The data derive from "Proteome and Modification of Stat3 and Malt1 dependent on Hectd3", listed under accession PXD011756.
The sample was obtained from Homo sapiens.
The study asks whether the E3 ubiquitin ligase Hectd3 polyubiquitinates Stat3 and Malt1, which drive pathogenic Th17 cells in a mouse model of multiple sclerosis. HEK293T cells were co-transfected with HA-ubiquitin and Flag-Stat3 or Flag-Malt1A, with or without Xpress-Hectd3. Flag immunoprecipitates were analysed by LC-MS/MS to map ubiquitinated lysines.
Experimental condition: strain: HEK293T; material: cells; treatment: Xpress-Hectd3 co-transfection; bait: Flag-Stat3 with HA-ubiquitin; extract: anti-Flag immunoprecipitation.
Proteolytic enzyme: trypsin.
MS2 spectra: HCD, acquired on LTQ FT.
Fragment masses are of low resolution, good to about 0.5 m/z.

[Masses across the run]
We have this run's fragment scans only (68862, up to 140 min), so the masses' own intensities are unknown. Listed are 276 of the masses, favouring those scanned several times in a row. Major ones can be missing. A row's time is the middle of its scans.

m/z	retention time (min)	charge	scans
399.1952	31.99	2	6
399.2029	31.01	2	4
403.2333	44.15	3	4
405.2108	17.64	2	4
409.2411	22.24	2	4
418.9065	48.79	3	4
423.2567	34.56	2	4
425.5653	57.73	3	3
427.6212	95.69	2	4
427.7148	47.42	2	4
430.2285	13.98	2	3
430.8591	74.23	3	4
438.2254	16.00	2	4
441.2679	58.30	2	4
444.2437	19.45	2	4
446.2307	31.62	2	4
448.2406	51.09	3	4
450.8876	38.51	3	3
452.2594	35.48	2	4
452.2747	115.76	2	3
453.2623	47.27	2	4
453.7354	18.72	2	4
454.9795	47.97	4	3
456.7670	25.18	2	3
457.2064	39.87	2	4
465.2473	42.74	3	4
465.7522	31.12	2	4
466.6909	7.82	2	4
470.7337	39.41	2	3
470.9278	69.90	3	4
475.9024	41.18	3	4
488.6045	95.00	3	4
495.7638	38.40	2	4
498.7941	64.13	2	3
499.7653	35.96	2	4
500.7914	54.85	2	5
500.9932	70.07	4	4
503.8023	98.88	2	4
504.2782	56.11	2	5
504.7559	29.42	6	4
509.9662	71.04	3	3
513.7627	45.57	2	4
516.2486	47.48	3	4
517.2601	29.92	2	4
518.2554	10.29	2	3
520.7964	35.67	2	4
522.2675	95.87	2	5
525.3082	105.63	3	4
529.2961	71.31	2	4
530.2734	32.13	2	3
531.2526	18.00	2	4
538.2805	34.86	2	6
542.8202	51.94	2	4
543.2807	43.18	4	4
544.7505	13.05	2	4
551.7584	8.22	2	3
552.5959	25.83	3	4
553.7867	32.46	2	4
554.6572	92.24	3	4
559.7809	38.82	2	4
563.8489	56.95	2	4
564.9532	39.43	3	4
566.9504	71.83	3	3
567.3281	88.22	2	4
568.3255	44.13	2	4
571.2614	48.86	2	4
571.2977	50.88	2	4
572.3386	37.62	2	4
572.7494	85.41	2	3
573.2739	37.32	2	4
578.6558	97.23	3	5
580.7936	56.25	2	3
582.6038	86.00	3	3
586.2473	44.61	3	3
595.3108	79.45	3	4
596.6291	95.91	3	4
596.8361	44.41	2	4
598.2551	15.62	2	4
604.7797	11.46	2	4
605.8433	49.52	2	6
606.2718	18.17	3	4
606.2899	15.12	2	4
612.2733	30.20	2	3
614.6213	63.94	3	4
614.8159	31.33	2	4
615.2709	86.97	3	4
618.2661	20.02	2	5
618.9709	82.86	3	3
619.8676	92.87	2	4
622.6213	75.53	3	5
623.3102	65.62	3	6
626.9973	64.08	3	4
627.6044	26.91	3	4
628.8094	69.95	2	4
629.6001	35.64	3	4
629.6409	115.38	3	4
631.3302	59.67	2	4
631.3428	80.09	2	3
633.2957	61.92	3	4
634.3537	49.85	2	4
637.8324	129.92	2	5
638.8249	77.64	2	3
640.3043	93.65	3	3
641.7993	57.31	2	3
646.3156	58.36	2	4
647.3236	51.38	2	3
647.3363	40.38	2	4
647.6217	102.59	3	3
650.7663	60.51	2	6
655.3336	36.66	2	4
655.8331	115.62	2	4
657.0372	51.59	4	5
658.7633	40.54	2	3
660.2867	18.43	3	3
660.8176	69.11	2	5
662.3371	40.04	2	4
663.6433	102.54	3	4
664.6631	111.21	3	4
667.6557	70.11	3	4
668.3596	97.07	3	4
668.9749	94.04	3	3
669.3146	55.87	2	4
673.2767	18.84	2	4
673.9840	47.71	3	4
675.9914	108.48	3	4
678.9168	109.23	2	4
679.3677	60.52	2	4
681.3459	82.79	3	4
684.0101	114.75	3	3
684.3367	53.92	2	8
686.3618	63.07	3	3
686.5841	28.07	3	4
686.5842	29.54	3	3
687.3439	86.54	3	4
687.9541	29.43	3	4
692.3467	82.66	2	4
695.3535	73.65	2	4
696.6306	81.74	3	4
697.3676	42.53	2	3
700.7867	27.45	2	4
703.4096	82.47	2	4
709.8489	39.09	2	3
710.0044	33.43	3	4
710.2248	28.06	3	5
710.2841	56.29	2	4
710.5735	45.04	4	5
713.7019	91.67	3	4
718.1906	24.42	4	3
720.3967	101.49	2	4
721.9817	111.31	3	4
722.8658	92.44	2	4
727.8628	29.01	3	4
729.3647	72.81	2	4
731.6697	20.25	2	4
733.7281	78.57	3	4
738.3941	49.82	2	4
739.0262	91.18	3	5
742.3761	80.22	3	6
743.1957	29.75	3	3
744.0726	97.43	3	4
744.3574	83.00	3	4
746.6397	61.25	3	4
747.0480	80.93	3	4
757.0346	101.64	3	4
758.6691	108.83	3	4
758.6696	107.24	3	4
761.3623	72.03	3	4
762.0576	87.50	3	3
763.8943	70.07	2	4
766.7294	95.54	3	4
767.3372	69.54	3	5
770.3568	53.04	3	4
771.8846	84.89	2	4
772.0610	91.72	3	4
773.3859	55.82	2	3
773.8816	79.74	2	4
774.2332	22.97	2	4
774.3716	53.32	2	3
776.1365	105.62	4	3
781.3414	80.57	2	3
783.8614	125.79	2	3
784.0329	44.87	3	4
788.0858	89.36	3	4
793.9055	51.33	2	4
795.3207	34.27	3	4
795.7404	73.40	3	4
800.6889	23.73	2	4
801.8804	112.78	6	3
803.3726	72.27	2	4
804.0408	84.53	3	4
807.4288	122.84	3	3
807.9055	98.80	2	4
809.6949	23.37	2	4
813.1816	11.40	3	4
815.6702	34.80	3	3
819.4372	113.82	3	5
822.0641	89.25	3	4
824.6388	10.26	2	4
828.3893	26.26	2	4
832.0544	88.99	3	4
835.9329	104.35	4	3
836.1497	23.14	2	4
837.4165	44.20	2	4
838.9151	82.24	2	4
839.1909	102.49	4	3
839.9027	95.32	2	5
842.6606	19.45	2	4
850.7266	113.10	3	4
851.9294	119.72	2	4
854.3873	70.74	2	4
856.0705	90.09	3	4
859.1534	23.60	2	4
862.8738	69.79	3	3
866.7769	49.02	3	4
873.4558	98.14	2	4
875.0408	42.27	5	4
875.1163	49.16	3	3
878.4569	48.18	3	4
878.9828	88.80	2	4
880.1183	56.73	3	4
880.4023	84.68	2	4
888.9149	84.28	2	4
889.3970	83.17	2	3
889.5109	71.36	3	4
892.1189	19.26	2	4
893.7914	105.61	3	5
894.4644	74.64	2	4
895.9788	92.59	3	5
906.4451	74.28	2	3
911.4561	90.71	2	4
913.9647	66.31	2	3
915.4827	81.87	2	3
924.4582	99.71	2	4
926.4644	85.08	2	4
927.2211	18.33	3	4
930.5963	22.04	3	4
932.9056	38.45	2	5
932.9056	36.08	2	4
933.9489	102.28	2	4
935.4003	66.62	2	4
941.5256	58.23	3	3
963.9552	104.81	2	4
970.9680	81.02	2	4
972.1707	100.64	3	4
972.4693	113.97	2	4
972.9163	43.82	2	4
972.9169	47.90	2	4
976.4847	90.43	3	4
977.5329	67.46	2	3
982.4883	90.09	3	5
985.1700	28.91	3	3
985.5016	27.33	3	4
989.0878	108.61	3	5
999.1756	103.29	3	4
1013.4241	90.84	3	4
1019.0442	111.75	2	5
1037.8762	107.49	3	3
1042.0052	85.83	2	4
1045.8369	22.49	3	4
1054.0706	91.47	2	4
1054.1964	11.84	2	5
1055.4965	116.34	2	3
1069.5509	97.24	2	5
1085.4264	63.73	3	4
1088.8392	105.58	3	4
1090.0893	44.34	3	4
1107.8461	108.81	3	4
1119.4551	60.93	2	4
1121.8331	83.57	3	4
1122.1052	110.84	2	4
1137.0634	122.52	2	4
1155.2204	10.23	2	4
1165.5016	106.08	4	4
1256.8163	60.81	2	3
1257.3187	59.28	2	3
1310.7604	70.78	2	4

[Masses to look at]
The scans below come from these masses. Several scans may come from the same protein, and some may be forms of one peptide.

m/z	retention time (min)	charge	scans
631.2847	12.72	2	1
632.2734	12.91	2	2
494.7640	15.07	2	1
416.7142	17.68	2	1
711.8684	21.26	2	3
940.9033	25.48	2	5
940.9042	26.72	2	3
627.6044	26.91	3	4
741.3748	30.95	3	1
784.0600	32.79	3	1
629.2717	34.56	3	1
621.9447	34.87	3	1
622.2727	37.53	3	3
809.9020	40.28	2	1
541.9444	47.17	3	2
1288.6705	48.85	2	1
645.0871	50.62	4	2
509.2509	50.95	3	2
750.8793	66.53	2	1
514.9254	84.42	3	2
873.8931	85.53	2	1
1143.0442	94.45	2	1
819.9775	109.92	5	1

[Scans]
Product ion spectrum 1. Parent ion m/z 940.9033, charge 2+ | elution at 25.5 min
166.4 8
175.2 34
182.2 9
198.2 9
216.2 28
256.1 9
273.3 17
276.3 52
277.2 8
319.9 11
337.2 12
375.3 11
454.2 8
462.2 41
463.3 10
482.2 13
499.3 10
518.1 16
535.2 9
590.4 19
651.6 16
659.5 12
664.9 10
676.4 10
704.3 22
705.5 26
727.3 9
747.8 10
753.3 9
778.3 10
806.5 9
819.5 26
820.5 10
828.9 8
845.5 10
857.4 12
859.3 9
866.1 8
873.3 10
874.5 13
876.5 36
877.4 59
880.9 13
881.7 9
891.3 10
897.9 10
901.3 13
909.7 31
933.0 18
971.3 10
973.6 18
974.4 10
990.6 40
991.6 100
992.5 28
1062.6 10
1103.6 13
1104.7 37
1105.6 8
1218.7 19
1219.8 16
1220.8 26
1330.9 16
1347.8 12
Annotation: 175.2 (y1 +R); 276.3 (y2 +T); 375.3 (y3 +V); 462.2 (y4 +S); 590.4 (y5 +Q); 819.5 (y7 +N(+0.98)N); 876.5 (y8 +G); 990.6 (y9 +N); 1103.6 (y10 +L); 1218.7 (y11 +D); 216.2 (b2 +SQ); 273.3 (b3 +G); 535.2 (b5 +DM(+15.99)); 778.3 (b7 +QD); 1062.6 (b10 +LNG); 973.6 (y9-NH3); 198.2 (b2-H2O); 256.1 (b3-NH3); 874.5 (b8-NH3); 463.3 (y4 M+1); 820.5 (y7 M+1); 974.4 (y9-NH3 M+1); 1219.8 (y11 M+1)
Suggested sequence: SQGDM(+15.99)QDLNGN(+0.98)NQSVTR 0.55; or SQGDM(+15.99)QDLNGNN(+0.98)QSVTR 0.40
The peaks do not settle the modification site.
Protein: Signal transducer and activator of transcription 3 (STAT3, P40763)

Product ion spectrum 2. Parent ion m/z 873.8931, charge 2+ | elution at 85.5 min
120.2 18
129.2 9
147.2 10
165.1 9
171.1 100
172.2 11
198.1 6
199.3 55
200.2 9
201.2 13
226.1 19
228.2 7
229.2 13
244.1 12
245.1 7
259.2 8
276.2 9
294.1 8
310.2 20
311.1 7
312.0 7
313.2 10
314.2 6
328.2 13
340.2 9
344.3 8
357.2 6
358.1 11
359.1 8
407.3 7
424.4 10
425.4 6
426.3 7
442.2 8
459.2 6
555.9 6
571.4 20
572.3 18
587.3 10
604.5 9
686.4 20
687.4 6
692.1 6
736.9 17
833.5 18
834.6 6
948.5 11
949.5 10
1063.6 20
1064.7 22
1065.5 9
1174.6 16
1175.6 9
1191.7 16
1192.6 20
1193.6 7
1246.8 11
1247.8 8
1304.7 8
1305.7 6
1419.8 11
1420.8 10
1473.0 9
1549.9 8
Annotation: 147.2 (y1 +K); 571.4 (y4 +FNY); 686.4 (y5 +D); 833.5 (y6 +F); 948.5 (y7 +D); 1063.6 (y8 +D); 1192.6 (y9 +Q(+0.98)); 1419.8 (y11 +NL); 199.3 (b2 +VV); 328.2 (b3 +E); 129.2 (y1-H2O); 407.3 (y3-NH3); 1174.6 (y9-H2O); 171.1 (a2); 310.2 (y2 or b3-H2O); 424.4 (y3 or b4-H2O); 120.2 (immonium F); 687.4 (y5 M+1); 834.6 (y6 M+1); 1193.6 (y9 M+1); 1420.8 (y11 M+1)
Suggested sequence: VVENLQ(+0.98)DDFDFNYK 0.45; or VVEN(+0.98)LQDDFDFNYK 0.30; or VVENLQDDFDFN(+0.98)YK 0.05
The peaks do not settle the modification site.
Protein: Signal transducer and activator of transcription 3 (STAT3, P40763), if the peptide is right

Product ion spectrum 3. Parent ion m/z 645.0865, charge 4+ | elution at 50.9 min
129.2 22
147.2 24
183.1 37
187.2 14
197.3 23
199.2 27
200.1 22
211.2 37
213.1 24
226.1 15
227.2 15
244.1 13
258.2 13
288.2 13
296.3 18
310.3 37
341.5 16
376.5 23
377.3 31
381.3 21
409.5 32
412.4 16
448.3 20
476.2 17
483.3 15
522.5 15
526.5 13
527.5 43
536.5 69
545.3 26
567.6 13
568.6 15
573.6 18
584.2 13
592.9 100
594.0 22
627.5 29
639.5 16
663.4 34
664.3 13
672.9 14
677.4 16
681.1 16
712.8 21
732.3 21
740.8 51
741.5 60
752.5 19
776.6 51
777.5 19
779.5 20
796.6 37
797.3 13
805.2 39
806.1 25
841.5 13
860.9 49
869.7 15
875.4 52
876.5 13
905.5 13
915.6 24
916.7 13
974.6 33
Annotation: 147.2 (y1 +K); 377.3 (y3 +TE); 476.2 (y4 +V); 915.6 (y9); 712.8 (y14^2+); 740.8 (y15^2+ +G); 805.2 (y16^2+ +Q); 227.2 (b2 +LL); 527.5 (b5 +QTA); 841.5 (b9); 129.2 (y1-H2O); 258.2 (y2-H2O); 752.5 (b8-H2O); 199.2 (a2); 916.7 (y9 M+1)
Suggested sequence: LLQTAATAAQQGGQAN(+0.98)HPTAAVVTEK 0.75; or LLQTAATAAQQGGQ(+0.98)ANHPTAAVVTEK 0.10
The peaks do not settle the modification site.
Protein: Signal transducer and activator of transcription 3 (STAT3, P40763)

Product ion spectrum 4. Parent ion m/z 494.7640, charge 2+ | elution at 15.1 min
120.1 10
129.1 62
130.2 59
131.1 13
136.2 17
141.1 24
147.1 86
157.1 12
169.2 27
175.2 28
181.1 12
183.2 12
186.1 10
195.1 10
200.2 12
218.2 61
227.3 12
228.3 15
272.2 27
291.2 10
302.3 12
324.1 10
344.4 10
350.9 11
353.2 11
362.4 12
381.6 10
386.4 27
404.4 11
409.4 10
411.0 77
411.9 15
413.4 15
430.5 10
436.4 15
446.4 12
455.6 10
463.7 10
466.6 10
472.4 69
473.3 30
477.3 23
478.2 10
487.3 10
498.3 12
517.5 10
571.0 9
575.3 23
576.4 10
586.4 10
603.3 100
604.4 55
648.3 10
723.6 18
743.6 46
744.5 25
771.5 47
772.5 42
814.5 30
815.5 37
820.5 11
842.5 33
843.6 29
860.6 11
Annotation: 147.1 (y1 +K); 218.2 (y2 +A); 386.4 (y4 +PA); 517.5 (y5 +M); 472.4 (b4); 603.3 (b5 +M); 771.5 (b7 +PA); 842.5 (b8 +A); 200.2 (y2-H2O); 586.4 (b5-NH3); 228.3 (a2); 129.1 (a1 or y1-H2O); 814.5 (y8-H2O or a8); 473.3 (b4 M+1)
Suggested sequence: RVSEMPAAK 0.99
Protein: General transcription factor IIF subunit 1 (GTF2F1, P35269)

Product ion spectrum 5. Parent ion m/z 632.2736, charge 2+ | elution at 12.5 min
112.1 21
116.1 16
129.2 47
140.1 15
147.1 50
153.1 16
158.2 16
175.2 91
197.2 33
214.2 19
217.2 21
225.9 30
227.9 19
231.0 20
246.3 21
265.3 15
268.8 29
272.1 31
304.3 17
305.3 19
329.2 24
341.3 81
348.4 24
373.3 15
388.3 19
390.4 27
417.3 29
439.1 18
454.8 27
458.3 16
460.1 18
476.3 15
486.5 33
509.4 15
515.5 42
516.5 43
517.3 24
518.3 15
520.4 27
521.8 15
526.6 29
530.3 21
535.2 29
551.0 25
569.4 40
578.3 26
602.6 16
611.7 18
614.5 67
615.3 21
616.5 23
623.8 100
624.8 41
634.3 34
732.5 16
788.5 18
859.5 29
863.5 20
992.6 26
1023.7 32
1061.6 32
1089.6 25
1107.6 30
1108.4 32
Annotation: 175.2 (y1 +R); 304.3 (y2 +E); 476.3 (y4 +AT); 863.5 (y7 +EEE); 992.6 (y8 +E); 1107.6 (y9 +D); 272.1 (b2 +RD); 530.3 (b4 +EE); 788.5 (b6 +EE); 859.5 (b7 +A); 1089.6 (b9 +TE); 158.2 (y1-NH3); 388.3 (y3-NH3); 458.3 (y4-H2O); 129.2 (a1); 373.3 (a3)
Suggested sequence: RDEEEEATER 0.99
Protein: Capping protein-inhibiting regulator of actin dynamics (CRACD, Q6ZU35)

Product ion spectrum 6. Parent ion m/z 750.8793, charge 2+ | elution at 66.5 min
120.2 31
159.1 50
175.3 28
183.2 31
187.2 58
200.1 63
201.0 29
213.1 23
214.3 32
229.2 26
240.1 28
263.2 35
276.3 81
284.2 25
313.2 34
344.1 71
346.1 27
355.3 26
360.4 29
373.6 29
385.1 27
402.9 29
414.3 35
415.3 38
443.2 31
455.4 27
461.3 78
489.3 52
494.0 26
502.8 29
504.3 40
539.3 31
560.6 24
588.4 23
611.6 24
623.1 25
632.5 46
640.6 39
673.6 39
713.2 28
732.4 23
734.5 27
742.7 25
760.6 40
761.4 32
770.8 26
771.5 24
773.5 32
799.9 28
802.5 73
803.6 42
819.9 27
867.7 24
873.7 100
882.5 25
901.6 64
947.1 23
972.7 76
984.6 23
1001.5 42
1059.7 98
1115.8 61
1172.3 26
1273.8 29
Annotation: 175.3 (y1 +R); 276.3 (y2 +T); 504.3 (y4 +LD); 632.5 (y5 +Q); 760.6 (y6 +Q); 873.7 (y7 +L); 1001.5 (y8 +Q); 1115.8 (y9 +N); 200.1 (b2 +AQ); 984.6 (y8-NH3); 183.2 (b2-NH3); 159.1 (immonium W)
Suggested sequence: AQWNQLQQLDTR 0.99
Protein: Signal transducer and activator of transcription 3 (STAT3, P40763)

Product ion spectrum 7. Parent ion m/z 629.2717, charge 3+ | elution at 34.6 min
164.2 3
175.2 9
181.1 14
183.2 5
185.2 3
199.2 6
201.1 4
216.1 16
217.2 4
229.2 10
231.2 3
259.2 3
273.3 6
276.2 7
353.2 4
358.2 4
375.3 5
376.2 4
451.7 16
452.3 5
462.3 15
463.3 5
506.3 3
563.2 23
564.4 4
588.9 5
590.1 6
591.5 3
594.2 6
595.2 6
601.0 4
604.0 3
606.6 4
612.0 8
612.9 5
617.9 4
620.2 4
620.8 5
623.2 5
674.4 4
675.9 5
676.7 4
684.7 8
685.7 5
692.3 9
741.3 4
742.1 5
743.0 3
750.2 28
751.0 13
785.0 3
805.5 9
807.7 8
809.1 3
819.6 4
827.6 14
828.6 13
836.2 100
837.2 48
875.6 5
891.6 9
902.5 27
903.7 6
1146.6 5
Annotation: none made
Suggested sequence: no confident match

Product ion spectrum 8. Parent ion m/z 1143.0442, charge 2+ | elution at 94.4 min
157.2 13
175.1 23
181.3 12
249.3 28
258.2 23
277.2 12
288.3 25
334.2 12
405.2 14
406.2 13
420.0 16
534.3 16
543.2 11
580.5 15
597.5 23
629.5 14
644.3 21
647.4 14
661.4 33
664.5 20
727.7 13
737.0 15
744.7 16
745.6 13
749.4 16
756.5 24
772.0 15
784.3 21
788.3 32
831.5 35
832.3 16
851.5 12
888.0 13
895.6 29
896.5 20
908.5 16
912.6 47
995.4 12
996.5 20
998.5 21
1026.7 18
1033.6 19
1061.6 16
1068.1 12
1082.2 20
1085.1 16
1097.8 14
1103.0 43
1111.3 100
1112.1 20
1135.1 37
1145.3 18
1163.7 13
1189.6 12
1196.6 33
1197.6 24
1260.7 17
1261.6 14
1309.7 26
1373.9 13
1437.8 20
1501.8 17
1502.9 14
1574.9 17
Annotation: 175.1 (y1 +R); 288.3 (y2 +L); 661.4 (y5 +PM(+15.99)E); 1097.8 (y9); 1260.7 (y10 +Y); 1373.9 (y11 +L); 1501.8 (y12 +Q); 1061.6 (y17^2+); 277.2 (b2 +YL); 534.3 (b4 +EQ); 647.4 (b5 +L); 784.3 (b6 +H); 912.6 (b7 +Q); 157.2 (y1-H2O); 644.3 (y5-NH3); 249.3 (a2); 756.5 (a6); 629.5 (b5-H2O or b10-H2O^2+); 895.6 (y7 or b7-NH3); 1261.6 (y10 M+1); 1502.9 (y12 M+1)
Suggested sequence: YLEQLHQLYSDSFPM(+15.99)ELR 0.99
Protein: Signal transducer and activator of transcription 3 (STAT3, P40763)

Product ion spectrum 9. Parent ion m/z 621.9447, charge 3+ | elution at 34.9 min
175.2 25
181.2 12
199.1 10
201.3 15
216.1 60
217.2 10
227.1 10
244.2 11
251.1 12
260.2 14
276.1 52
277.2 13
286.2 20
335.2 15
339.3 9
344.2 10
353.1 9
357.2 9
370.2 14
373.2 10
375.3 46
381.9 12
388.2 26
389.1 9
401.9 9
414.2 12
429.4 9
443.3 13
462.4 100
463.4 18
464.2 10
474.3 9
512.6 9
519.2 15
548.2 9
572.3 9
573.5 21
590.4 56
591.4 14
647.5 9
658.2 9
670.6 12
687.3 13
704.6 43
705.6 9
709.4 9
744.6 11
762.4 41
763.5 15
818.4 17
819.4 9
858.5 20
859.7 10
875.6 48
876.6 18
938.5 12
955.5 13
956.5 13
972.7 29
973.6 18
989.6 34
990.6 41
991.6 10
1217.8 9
Annotation: 175.2 (y1 +R); 276.1 (y2 +T); 375.3 (y3 +V); 462.4 (y4 +S); 590.4 (y5 +Q); 704.6 (y6 +N); 353.1 (y6^2+); 818.4 (y7 +N); 1217.8 (y11); 216.1 (b2 +SQ); 388.2 (b4 +GD); 519.2 (b5 +M); 647.5 (b6 +Q); 762.4 (b7 +D); 357.2 (y3-H2O); 370.2 (b4-H2O); 429.4 (b8-H2O^2+ or y8-H2O^2+); 875.6 (y8 or b8); 989.6 (y9 or b9); 389.1 (b4 M+1); 463.4 (y4 M+1); 591.4 (y5 M+1); 705.6 (y6 M+1); 763.5 (b7 M+1); 819.4 (y7 M+1)
Suggested sequence: SQGDMQDLNGNNQSVTR 0.99
Protein: Signal transducer and activator of transcription 3 (STAT3, P40763)

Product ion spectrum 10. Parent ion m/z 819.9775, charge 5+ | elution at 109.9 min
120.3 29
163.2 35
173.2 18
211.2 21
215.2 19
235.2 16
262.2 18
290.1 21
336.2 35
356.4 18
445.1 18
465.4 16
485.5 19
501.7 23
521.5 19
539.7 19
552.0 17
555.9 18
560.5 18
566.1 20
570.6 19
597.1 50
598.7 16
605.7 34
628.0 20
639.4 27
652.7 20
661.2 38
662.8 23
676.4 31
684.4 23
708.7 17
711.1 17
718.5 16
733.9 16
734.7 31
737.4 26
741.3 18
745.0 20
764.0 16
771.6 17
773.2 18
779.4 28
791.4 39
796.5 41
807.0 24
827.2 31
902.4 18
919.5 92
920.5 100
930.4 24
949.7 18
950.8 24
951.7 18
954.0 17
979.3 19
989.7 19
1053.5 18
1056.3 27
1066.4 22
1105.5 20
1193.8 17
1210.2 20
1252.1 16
Annotation: none made
Suggested sequence: not identified

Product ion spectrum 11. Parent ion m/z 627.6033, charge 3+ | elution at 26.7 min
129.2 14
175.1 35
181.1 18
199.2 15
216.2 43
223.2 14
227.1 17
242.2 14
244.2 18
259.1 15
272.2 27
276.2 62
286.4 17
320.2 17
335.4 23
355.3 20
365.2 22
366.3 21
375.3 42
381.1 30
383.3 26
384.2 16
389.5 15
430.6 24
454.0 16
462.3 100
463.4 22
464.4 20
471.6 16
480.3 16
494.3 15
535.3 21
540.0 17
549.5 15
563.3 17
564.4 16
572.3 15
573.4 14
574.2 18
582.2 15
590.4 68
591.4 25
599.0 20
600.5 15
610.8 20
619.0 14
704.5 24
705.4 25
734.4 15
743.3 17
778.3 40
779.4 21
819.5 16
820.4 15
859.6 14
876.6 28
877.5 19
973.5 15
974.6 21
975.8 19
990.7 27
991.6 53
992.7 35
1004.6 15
Against scan 9, the neutral mass is about 16.98 Da heavier. Recurring here: scan 9's b2, y1, y2, y3, y4 and y5.
Annotation: 175.1 (y1 +R); 276.2 (y2 +T); 375.3 (y3 +V); 462.3 (y4 +S); 590.4 (y5 +Q); 705.4 (y6 +N(+0.98)); 819.5 (y7 +N); 876.6 (y8 +G); 990.7 (y9 +N); 216.2 (b2 +SQ); 535.3 (b5 +GDM(+15.99)); 778.3 (b7 +QD); 973.5 (y9-NH3); 463.4 (y4 M+1); 591.4 (y5 M+1); 779.4 (b7 M+1); 877.5 (y8 M+1)
Suggested sequence: SQGDM(+15.99)QDLNGNN(+0.98)QSVTR 0.70; or SQGDM(+15.99)QDLNGN(+0.98)NQSVTR 0.20
The peaks do not settle the modification site.
Protein: Signal transducer and activator of transcription 3 (STAT3, P40763)

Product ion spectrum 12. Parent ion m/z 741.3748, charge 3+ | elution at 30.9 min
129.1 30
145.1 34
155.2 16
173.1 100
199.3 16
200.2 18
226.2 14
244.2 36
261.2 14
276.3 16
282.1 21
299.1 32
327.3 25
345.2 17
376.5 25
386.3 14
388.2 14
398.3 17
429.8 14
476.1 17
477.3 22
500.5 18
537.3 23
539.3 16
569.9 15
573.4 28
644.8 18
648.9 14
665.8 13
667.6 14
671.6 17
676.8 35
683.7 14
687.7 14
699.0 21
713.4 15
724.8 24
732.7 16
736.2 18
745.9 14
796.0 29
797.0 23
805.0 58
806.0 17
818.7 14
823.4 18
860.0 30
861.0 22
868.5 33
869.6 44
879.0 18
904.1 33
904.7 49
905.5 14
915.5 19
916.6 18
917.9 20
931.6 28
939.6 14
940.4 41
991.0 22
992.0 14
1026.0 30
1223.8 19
Annotation: 276.3 (y2 +EK); 476.1 (y4 +VT); 818.7 (y8); 915.5 (y9 +P); 683.7 (y13^2+); 868.5 (y17^2+); 904.1 (y18^2+ +A); 939.6 (y19^2+ +A); 1026.0 (y21^2+ +AT); 173.1 (b2 +TA); 244.2 (b3 +A); 345.2 (b4 +T); 129.1 (y1-H2O); 155.2 (b2-H2O); 226.2 (b3-H2O); 398.3 (b5-H2O); 145.1 (a2); 388.2 (a5)
Suggested sequence: TAATAAQQGGQANHPTAAVVTEK 0.90
Protein: Signal transducer and activator of transcription 3 (STAT3, P40763)

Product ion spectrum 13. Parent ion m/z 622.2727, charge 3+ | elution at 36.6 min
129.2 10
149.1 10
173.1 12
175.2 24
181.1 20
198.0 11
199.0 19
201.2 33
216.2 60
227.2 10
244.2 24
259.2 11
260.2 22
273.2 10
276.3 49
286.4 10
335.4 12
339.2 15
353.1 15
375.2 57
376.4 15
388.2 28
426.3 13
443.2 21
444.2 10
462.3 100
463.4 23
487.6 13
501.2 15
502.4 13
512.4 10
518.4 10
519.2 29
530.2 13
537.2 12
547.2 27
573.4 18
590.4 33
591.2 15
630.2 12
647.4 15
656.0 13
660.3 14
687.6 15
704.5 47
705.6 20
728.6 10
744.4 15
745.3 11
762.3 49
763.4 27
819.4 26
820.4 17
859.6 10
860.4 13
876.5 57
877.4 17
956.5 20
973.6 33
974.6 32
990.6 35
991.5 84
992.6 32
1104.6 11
Relative to scan 9, this peptide measures about 0.98 Da heavier. The peaks in common include scan 9's b6, b7, y1, y2, y3, y4, y5 and y6.
Annotation: 175.2 (y1 +R); 276.3 (y2 +T); 375.2 (y3 +V); 462.3 (y4 +S); 590.4 (y5 +Q); 704.5 (y6 +N); 819.4 (y7 +N(+0.98)); 876.5 (y8 +G); 990.6 (y9 +N); 216.2 (b2 +SQ); 273.2 (b3 +G); 388.2 (b4 +D); 519.2 (b5 +M); 647.4 (b6 +Q); 762.3 (b7 +D); 259.2 (y2-NH3); 573.4 (y5-NH3); 744.4 (b7-H2O); 376.4 (y3 M+1); 463.4 (y4 M+1); 705.6 (y6 M+1); 763.4 (b7 M+1); 820.4 (y7 M+1); 877.4 (y8 M+1)
Suggested sequence: SQGDMQDLNGN(+0.98)NQSVTR 0.70; or SQGDMQDLNGNN(+0.98)QSVTR 0.20
The peaks do not settle the modification site.
Protein: Signal transducer and activator of transcription 3 (STAT3, P40763)

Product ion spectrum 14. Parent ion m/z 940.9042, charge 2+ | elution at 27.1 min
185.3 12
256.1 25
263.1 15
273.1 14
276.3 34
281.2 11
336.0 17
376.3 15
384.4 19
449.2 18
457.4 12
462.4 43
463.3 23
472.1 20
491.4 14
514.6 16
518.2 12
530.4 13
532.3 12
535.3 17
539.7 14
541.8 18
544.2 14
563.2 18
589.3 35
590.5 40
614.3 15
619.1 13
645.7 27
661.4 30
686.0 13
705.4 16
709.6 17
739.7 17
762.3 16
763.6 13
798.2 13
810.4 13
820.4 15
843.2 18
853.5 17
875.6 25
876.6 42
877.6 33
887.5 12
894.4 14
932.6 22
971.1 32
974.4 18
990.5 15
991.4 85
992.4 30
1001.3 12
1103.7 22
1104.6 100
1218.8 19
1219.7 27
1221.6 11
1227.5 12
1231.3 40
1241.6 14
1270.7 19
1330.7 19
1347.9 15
Compared with scan 9, this peptide measures about 16.98 Da heavier. Shared peaks include scan 9's y2, y4 and y5.
Annotation: 276.3 (y2 +TR); 462.4 (y4 +SV); 590.5 (y5 +Q); 705.4 (y6 +N(+0.98)); 876.6 (y8 +GN); 990.5 (y9 +N); 1103.7 (y10 +L); 1218.8 (y11 +D); 535.3 (b5); 518.2 (b5-NH3)
Suggested sequence: SQGDM(+15.99)QDLNGNN(+0.98)QSVTR 0.70; or SQGDM(+15.99)QDLN(+0.98)GNNQSVTR 0.15; or SQGDM(+15.99)QDLNGNNQ(+0.98)SVTR 0.05
The peaks do not settle the modification site.
Protein: Signal transducer and activator of transcription 3 (STAT3, P40763)

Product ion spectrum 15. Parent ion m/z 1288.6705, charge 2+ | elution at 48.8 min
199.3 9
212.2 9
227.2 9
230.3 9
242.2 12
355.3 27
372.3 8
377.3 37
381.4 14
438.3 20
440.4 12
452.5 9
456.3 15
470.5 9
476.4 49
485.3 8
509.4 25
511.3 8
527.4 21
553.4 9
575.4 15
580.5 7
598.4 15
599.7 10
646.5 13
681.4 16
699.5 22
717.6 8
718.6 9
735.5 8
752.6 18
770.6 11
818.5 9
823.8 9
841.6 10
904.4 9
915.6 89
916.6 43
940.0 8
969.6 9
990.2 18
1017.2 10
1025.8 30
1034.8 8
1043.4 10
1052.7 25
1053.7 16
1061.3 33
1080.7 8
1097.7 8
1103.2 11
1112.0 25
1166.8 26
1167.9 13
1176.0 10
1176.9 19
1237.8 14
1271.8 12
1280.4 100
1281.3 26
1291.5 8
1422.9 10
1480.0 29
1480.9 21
Against scan 12, the neutral mass is about 354.22 Da heavier. The peaks in common include that scan's y4, y8, y9 and y21^2+. Shifted by that mass: that scan's b2 to 527.4 (b5 here), b3 to 598.4 (b6 here), b4 to 699.5 (b7 here).
Annotation: 377.3 (y3 +TEK); 476.4 (y4 +V); 575.4 (y5 +V); 646.5 (y6 +A); 717.6 (y7 +A); 818.5 (y8 +T); 915.6 (y9 +P); 1052.7 (y10 +H); 1237.8 (y12 +AN); 1422.9 (y14 +GQ); 1480.0 (y15 +G); 990.2 (y20^2+); 1025.8 (y21^2+ +A); 1061.3 (y22^2+ +A); 1176.0 (y24^2+ +QT); 227.2 (b2 +LL); 355.3 (b3 +Q); 456.3 (b4 +T); 527.4 (b5 +A); 598.4 (b6 +A); 699.5 (b7 +T); 770.6 (b8 +A); 841.6 (b9 +A); 969.6 (b10 +Q); 1097.7 (b11 +Q); 1034.8 (y10-H2O); 438.3 (b4-H2O); 509.4 (b5-H2O); 580.5 (b6-H2O); 752.6 (b8-H2O); 1080.7 (b11-NH3); 199.3 (a2); 1166.8 (y11 or y24-H2O^2+); 916.6 (y9 M+1); 1053.7 (y10 M+1); 1480.9 (y15 M+1)
Suggested sequence: LLQTAATAAQQGGQANHPTAAVVTEK 0.99
Protein: Signal transducer and activator of transcription 3 (STAT3, P40763)

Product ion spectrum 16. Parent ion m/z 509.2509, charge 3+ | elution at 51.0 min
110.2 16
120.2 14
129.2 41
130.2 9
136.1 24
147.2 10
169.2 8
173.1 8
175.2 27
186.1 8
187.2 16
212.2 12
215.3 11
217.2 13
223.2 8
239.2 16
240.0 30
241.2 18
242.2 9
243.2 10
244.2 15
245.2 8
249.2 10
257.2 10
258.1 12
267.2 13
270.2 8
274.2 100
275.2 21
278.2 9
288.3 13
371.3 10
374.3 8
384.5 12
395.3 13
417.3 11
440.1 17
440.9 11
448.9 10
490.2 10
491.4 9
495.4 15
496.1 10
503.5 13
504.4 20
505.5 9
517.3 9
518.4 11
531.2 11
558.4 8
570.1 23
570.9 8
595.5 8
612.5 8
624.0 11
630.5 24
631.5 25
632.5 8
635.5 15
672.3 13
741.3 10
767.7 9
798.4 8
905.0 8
Annotation: 175.2 (y1 +R); 274.2 (y2 +V); 517.3 (y4 +QD); 384.5 (y6^2+ +HL); 570.1 (y9^2+ +LEQ(+0.98)); 635.5 (y10^2+ +M); 257.2 (b2 +QQ); 129.2 (b2^2+); 239.2 (b2-H2O); 448.9 (y7^2+ or b7^2+); 630.5 (y5 or b5); 503.5 (p-H2O^3+); 110.2 (immonium H)
Suggested sequence: QQMLEQ(+0.98)HLQDVR 0.35; or Q(+0.98)QMLEQHLQDVR 0.25; or QQMLEQHLQ(+0.98)DVR 0.15; or QQ(+0.98)MLEQHLQDVR 0.15
The peaks do not settle the modification site.
Protein: Signal transducer and activator of transcription 3 (STAT3, P40763)

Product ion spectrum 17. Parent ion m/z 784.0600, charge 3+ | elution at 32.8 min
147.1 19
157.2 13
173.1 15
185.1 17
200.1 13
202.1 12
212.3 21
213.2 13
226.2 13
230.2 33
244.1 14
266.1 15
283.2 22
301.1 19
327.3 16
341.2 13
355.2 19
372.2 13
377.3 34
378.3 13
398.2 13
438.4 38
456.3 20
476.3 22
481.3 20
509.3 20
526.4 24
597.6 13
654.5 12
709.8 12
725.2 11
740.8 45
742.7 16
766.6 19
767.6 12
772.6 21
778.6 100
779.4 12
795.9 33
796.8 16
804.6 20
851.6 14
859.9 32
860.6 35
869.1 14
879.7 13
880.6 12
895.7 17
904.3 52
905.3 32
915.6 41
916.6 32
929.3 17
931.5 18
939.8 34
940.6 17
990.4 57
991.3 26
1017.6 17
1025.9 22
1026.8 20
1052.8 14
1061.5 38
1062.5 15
Relative to scan 12, the neutral mass is about 128.06 Da heavier. Shared peaks include scan 12's y4, y9, y18^2+, y19^2+ and y21^2+. Shifted by that mass: that scan's b2 to 301.1 (b3 here), b3 to 372.2 (b4 here).
Annotation: 147.1 (y1 +K); 377.3 (y3 +TE); 476.3 (y4 +V); 915.6 (y9); 1052.8 (y10 +H); 740.8 (y15^2+); 804.6 (y16^2+ +Q); 904.3 (y18^2+ +AQ); 939.8 (y19^2+ +A); 990.4 (y20^2+ +T); 1025.9 (y21^2+ +A); 1061.5 (y22^2+ +A); 230.2 (b2 +QT); 301.1 (b3 +A); 372.2 (b4 +A); 283.2 (b3-H2O); 355.2 (b4-NH3); 526.4 (b6-H2O); 879.7 (b19-H2O^2+); 202.1 (a2); 456.3 (b5-NH3 or y13^3+)
Suggested sequence: QTAATAAQQGGQANHPTAAVVTEK 0.99
Protein: Signal transducer and activator of transcription 3 (STAT3, P40763)

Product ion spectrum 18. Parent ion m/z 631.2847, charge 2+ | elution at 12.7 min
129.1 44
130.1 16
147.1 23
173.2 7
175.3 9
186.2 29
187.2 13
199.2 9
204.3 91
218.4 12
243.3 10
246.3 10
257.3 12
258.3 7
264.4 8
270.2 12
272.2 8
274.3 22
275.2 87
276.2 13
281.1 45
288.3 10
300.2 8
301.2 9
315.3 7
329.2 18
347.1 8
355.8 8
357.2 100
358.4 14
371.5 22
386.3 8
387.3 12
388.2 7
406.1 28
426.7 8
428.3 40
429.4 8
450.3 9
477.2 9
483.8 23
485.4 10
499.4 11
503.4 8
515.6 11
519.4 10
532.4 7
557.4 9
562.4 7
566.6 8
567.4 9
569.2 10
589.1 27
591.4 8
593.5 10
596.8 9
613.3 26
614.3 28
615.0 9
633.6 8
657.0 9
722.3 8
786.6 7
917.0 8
Annotation: 147.1 (y1 +K); 591.4 (y5); 567.4 (y13^2+); 186.2 (b2 +KG); 243.3 (b3 +G); 300.2 (b4 +G); 614.3 (b8); 129.1 (y1-H2O); 387.3 (y3-H2O); 272.2 (a4 or b7^2+)
Suggested sequence: KGGGEGGAGADEEK 0.99
Protein: Inhibin beta A chain (INHBA, P08476)

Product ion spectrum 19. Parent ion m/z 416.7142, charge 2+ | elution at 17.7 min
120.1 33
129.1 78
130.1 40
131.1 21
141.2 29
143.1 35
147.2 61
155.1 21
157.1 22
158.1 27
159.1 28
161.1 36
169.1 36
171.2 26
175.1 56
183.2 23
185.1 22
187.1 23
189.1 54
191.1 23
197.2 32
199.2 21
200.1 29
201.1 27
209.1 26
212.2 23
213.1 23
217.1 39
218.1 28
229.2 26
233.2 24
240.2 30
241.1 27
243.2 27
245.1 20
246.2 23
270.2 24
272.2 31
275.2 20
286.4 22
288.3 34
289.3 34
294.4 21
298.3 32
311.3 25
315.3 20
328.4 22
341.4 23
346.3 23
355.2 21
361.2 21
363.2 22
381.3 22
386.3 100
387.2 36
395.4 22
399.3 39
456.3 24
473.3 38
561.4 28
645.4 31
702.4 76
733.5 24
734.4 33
Annotation: 147.2 (y1 +K); 386.3 (y4 +PAA); 733.5 (y7 +SEM); 187.1 (b2 +VS); 129.1 (y1-H2O); 200.1 (y2-H2O); 169.1 (b2-H2O); 159.1 (a2); 288.3 (a3); 387.2 (y4 M+1)
Suggested sequence: VSEMPAAK 0.99
Protein: General transcription factor IIF subunit 1 (GTF2F1, P35269)

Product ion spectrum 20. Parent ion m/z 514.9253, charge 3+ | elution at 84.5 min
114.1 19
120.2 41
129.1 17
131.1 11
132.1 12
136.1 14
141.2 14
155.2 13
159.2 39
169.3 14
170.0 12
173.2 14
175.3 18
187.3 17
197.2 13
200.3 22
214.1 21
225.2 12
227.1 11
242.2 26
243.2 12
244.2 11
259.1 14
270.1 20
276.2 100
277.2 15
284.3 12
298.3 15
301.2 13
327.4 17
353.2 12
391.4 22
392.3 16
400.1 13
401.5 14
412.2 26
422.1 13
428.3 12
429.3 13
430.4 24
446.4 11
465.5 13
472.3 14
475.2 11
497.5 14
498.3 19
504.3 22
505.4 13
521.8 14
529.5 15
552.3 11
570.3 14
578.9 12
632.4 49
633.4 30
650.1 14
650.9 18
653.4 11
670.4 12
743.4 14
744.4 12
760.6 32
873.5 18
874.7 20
Relative to scan 6, this peptide measures about 42.01 Da heavier. Recurring here: scan 6's y1, y2, y4, y5, y6 and y7. Shifted by that mass: scan 6's b2 to 242.2.
Annotation: 175.3 (y1 +R); 276.2 (y2 +T); 391.4 (y3 +D); 504.3 (y4 +L); 632.4 (y5 +Q); 760.6 (y6 +Q); 873.5 (y7 +L); 114.1 (b1 +(+42.01)-A); 242.2 (b2 +Q); 428.3 (b3 +W); 670.4 (b5 +NQ); 225.2 (b2-NH3); 214.1 (a2); 159.2 (immonium W)
Suggested sequence: (+42.01)-AQWNQLQQLDTR 0.99
Protein: Signal transducer and activator of transcription 3 (STAT3, P40763)

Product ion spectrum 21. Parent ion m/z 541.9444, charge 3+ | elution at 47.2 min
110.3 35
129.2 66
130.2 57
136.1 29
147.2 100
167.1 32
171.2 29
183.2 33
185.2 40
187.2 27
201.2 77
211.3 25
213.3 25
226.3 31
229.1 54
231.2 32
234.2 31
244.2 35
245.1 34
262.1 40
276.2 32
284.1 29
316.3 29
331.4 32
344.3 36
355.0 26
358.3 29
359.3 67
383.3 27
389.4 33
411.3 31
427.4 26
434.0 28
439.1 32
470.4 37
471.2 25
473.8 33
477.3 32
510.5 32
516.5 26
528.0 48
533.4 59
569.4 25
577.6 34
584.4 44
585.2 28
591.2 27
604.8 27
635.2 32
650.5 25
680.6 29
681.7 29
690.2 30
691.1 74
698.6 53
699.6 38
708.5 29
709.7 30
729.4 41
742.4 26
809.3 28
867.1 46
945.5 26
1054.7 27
Annotation: 147.2 (y1 +K); 262.1 (y2 +D); 359.3 (y3 +P); 729.4 (y7); 434.0 (y8^2+ +H); 1054.7 (y10 +TS); 528.0 (y10^2+); 584.4 (y11^2+ +I); 698.6 (y13^2+ +EV); 229.1 (b2 +LD); 358.3 (b3 +E); 129.2 (y1-H2O); 201.2 (a2); 110.3 (immonium H)
Suggested sequence: LDEVITSHGAIEPDK 0.99
Protein: Glycylpeptide N-tetradecanoyltransferase 2 (NMT2, O60551)

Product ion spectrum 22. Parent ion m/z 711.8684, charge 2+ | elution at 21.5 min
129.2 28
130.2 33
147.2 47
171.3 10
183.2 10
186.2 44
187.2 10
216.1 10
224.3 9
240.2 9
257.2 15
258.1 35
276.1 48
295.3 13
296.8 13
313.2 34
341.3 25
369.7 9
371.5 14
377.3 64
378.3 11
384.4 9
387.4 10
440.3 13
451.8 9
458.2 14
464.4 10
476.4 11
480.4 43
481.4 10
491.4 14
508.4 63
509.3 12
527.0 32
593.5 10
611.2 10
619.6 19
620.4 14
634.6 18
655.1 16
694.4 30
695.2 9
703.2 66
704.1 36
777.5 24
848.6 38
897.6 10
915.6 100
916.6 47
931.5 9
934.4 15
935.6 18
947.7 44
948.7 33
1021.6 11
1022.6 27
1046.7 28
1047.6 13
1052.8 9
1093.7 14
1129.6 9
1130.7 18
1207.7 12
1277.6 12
Against scan 12, this peptide measures about 799.38 Da lighter. Shared peaks include scan 12's y2, y4 and y9.
Annotation: 147.2 (y1 +K); 276.1 (y2 +E); 377.3 (y3 +T); 476.4 (y4 +V); 915.6 (y9); 1052.8 (y10 +H); 527.0 (y10^2+); 619.6 (y12^2+ +AN); 186.2 (b2 +GQ); 257.2 (b3 +A); 371.5 (b4 +N); 508.4 (b5 +H); 777.5 (b8 +PTA); 848.6 (b9 +A); 947.7 (b10 +V); 1046.7 (b11 +V); 129.2 (y1-H2O); 897.6 (y9-H2O); 240.2 (b3-NH3); 491.4 (b5-NH3); 1129.6 (b12-H2O); 1130.7 (b12-NH3); 480.4 (a5); 458.2 (y9^2+ or y4-H2O); 703.2 (p-H2O^2+); 378.3 (y3 M+1); 509.3 (b5 M+1); 916.6 (y9 M+1); 948.7 (b10 M+1); 1047.6 (b11 M+1)
Suggested sequence: GQANHPTAAVVTEK 0.99
Protein: Signal transducer and activator of transcription 3 (STAT3, P40763)

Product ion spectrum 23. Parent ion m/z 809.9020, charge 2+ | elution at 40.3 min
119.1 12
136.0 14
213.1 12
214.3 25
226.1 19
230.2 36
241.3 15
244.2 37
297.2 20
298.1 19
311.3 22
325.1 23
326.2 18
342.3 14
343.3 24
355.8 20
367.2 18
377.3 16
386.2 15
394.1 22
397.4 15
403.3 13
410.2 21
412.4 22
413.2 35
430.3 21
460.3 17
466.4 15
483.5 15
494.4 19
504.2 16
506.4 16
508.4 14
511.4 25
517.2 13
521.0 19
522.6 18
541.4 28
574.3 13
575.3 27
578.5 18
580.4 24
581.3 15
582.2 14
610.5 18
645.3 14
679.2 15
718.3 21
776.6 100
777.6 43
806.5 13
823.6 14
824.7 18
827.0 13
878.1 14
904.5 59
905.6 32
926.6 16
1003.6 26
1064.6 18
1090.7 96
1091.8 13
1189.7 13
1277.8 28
Annotation: 776.6 (y8); 904.5 (y9 +Q); 1003.6 (y10 +V); 1090.7 (y11 +S); 1189.7 (y12 +V); 244.2 (b2 +EN); 343.3 (b3 +V); 430.3 (b4 +S); 226.1 (b2-H2O); 413.2 (b4-NH3); 511.4 (b5-H2O); 777.6 (y8 M+1); 905.6 (y9 M+1); 1091.8 (y11 M+1)
Suggested sequence: ENVSVSVQPGSSSVSR 0.99
Protein: Capping protein-inhibiting regulator of actin dynamics (CRACD, Q6ZU35)

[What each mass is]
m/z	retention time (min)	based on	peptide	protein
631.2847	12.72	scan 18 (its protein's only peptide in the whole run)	KGGGEGGAGADEEK	INHBA (rests on one peptide)
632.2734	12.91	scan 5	RDEEEEATER	CRACD
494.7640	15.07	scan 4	RVSEMPAAK	GTF2F1
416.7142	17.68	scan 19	VSEMPAAK	GTF2F1
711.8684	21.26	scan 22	GQANHPTAAVVTEK	STAT3
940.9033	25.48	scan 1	SQGDM(+15.99)QDLNGN(+0.98)NQSVTR (site uncertain)	STAT3
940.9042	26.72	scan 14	SQGDM(+15.99)QDLNGNN(+0.98)QSVTR (site uncertain)	STAT3
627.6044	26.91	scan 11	SQGDM(+15.99)QDLNGNN(+0.98)QSVTR (site uncertain)	STAT3
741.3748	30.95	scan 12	TAATAAQQGGQANHPTAAVVTEK	STAT3
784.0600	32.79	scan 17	QTAATAAQQGGQANHPTAAVVTEK	STAT3
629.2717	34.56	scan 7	unassigned	-
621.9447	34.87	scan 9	SQGDMQDLNGNNQSVTR	STAT3
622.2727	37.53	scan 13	SQGDMQDLNGN(+0.98)NQSVTR (site uncertain)	STAT3
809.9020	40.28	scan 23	ENVSVSVQPGSSSVSR	CRACD
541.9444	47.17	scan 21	LDEVITSHGAIEPDK	NMT2
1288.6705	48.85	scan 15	LLQTAATAAQQGGQANHPTAAVVTEK	STAT3
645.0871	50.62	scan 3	LLQTAATAAQQGGQAN(+0.98)HPTAAVVTEK (site uncertain)	STAT3
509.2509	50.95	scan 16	QQMLEQ(+0.98)HLQDVR (site uncertain)	STAT3
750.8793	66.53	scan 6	AQWNQLQQLDTR	STAT3
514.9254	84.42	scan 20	(+42.01)-AQWNQLQQLDTR	STAT3
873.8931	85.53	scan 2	VVENLQ(+0.98)DDFDFNYK (only a guess)	STAT3, if the peptide is right
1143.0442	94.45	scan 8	YLEQLHQLYSDSFPM(+15.99)ELR	STAT3
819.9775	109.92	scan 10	unassigned	-

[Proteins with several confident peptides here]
- Scans 1, 3, 6, 8, 9, 11, 12, 13, 14, 15, 16, 17, 20 and 22: 8 peptides of Signal transducer and activator of transcription 3 (STAT3, P40763). These scans cover residues 2-31, 115-152 and 181-197 of its 770 residues. Scan 2 may belong here too.
- Scans 4 and 19: 2 peptides of General transcription factor IIF subunit 1 (GTF2F1, P35269). These scans cover residues 413-421 of its 517 residues.
- Scans 5 and 23: 2 peptides of Capping protein-inhibiting regulator of actin dynamics (CRACD, Q6ZU35). These scans cover residues 1029-1038 and 1125-1140 of its 1233 residues.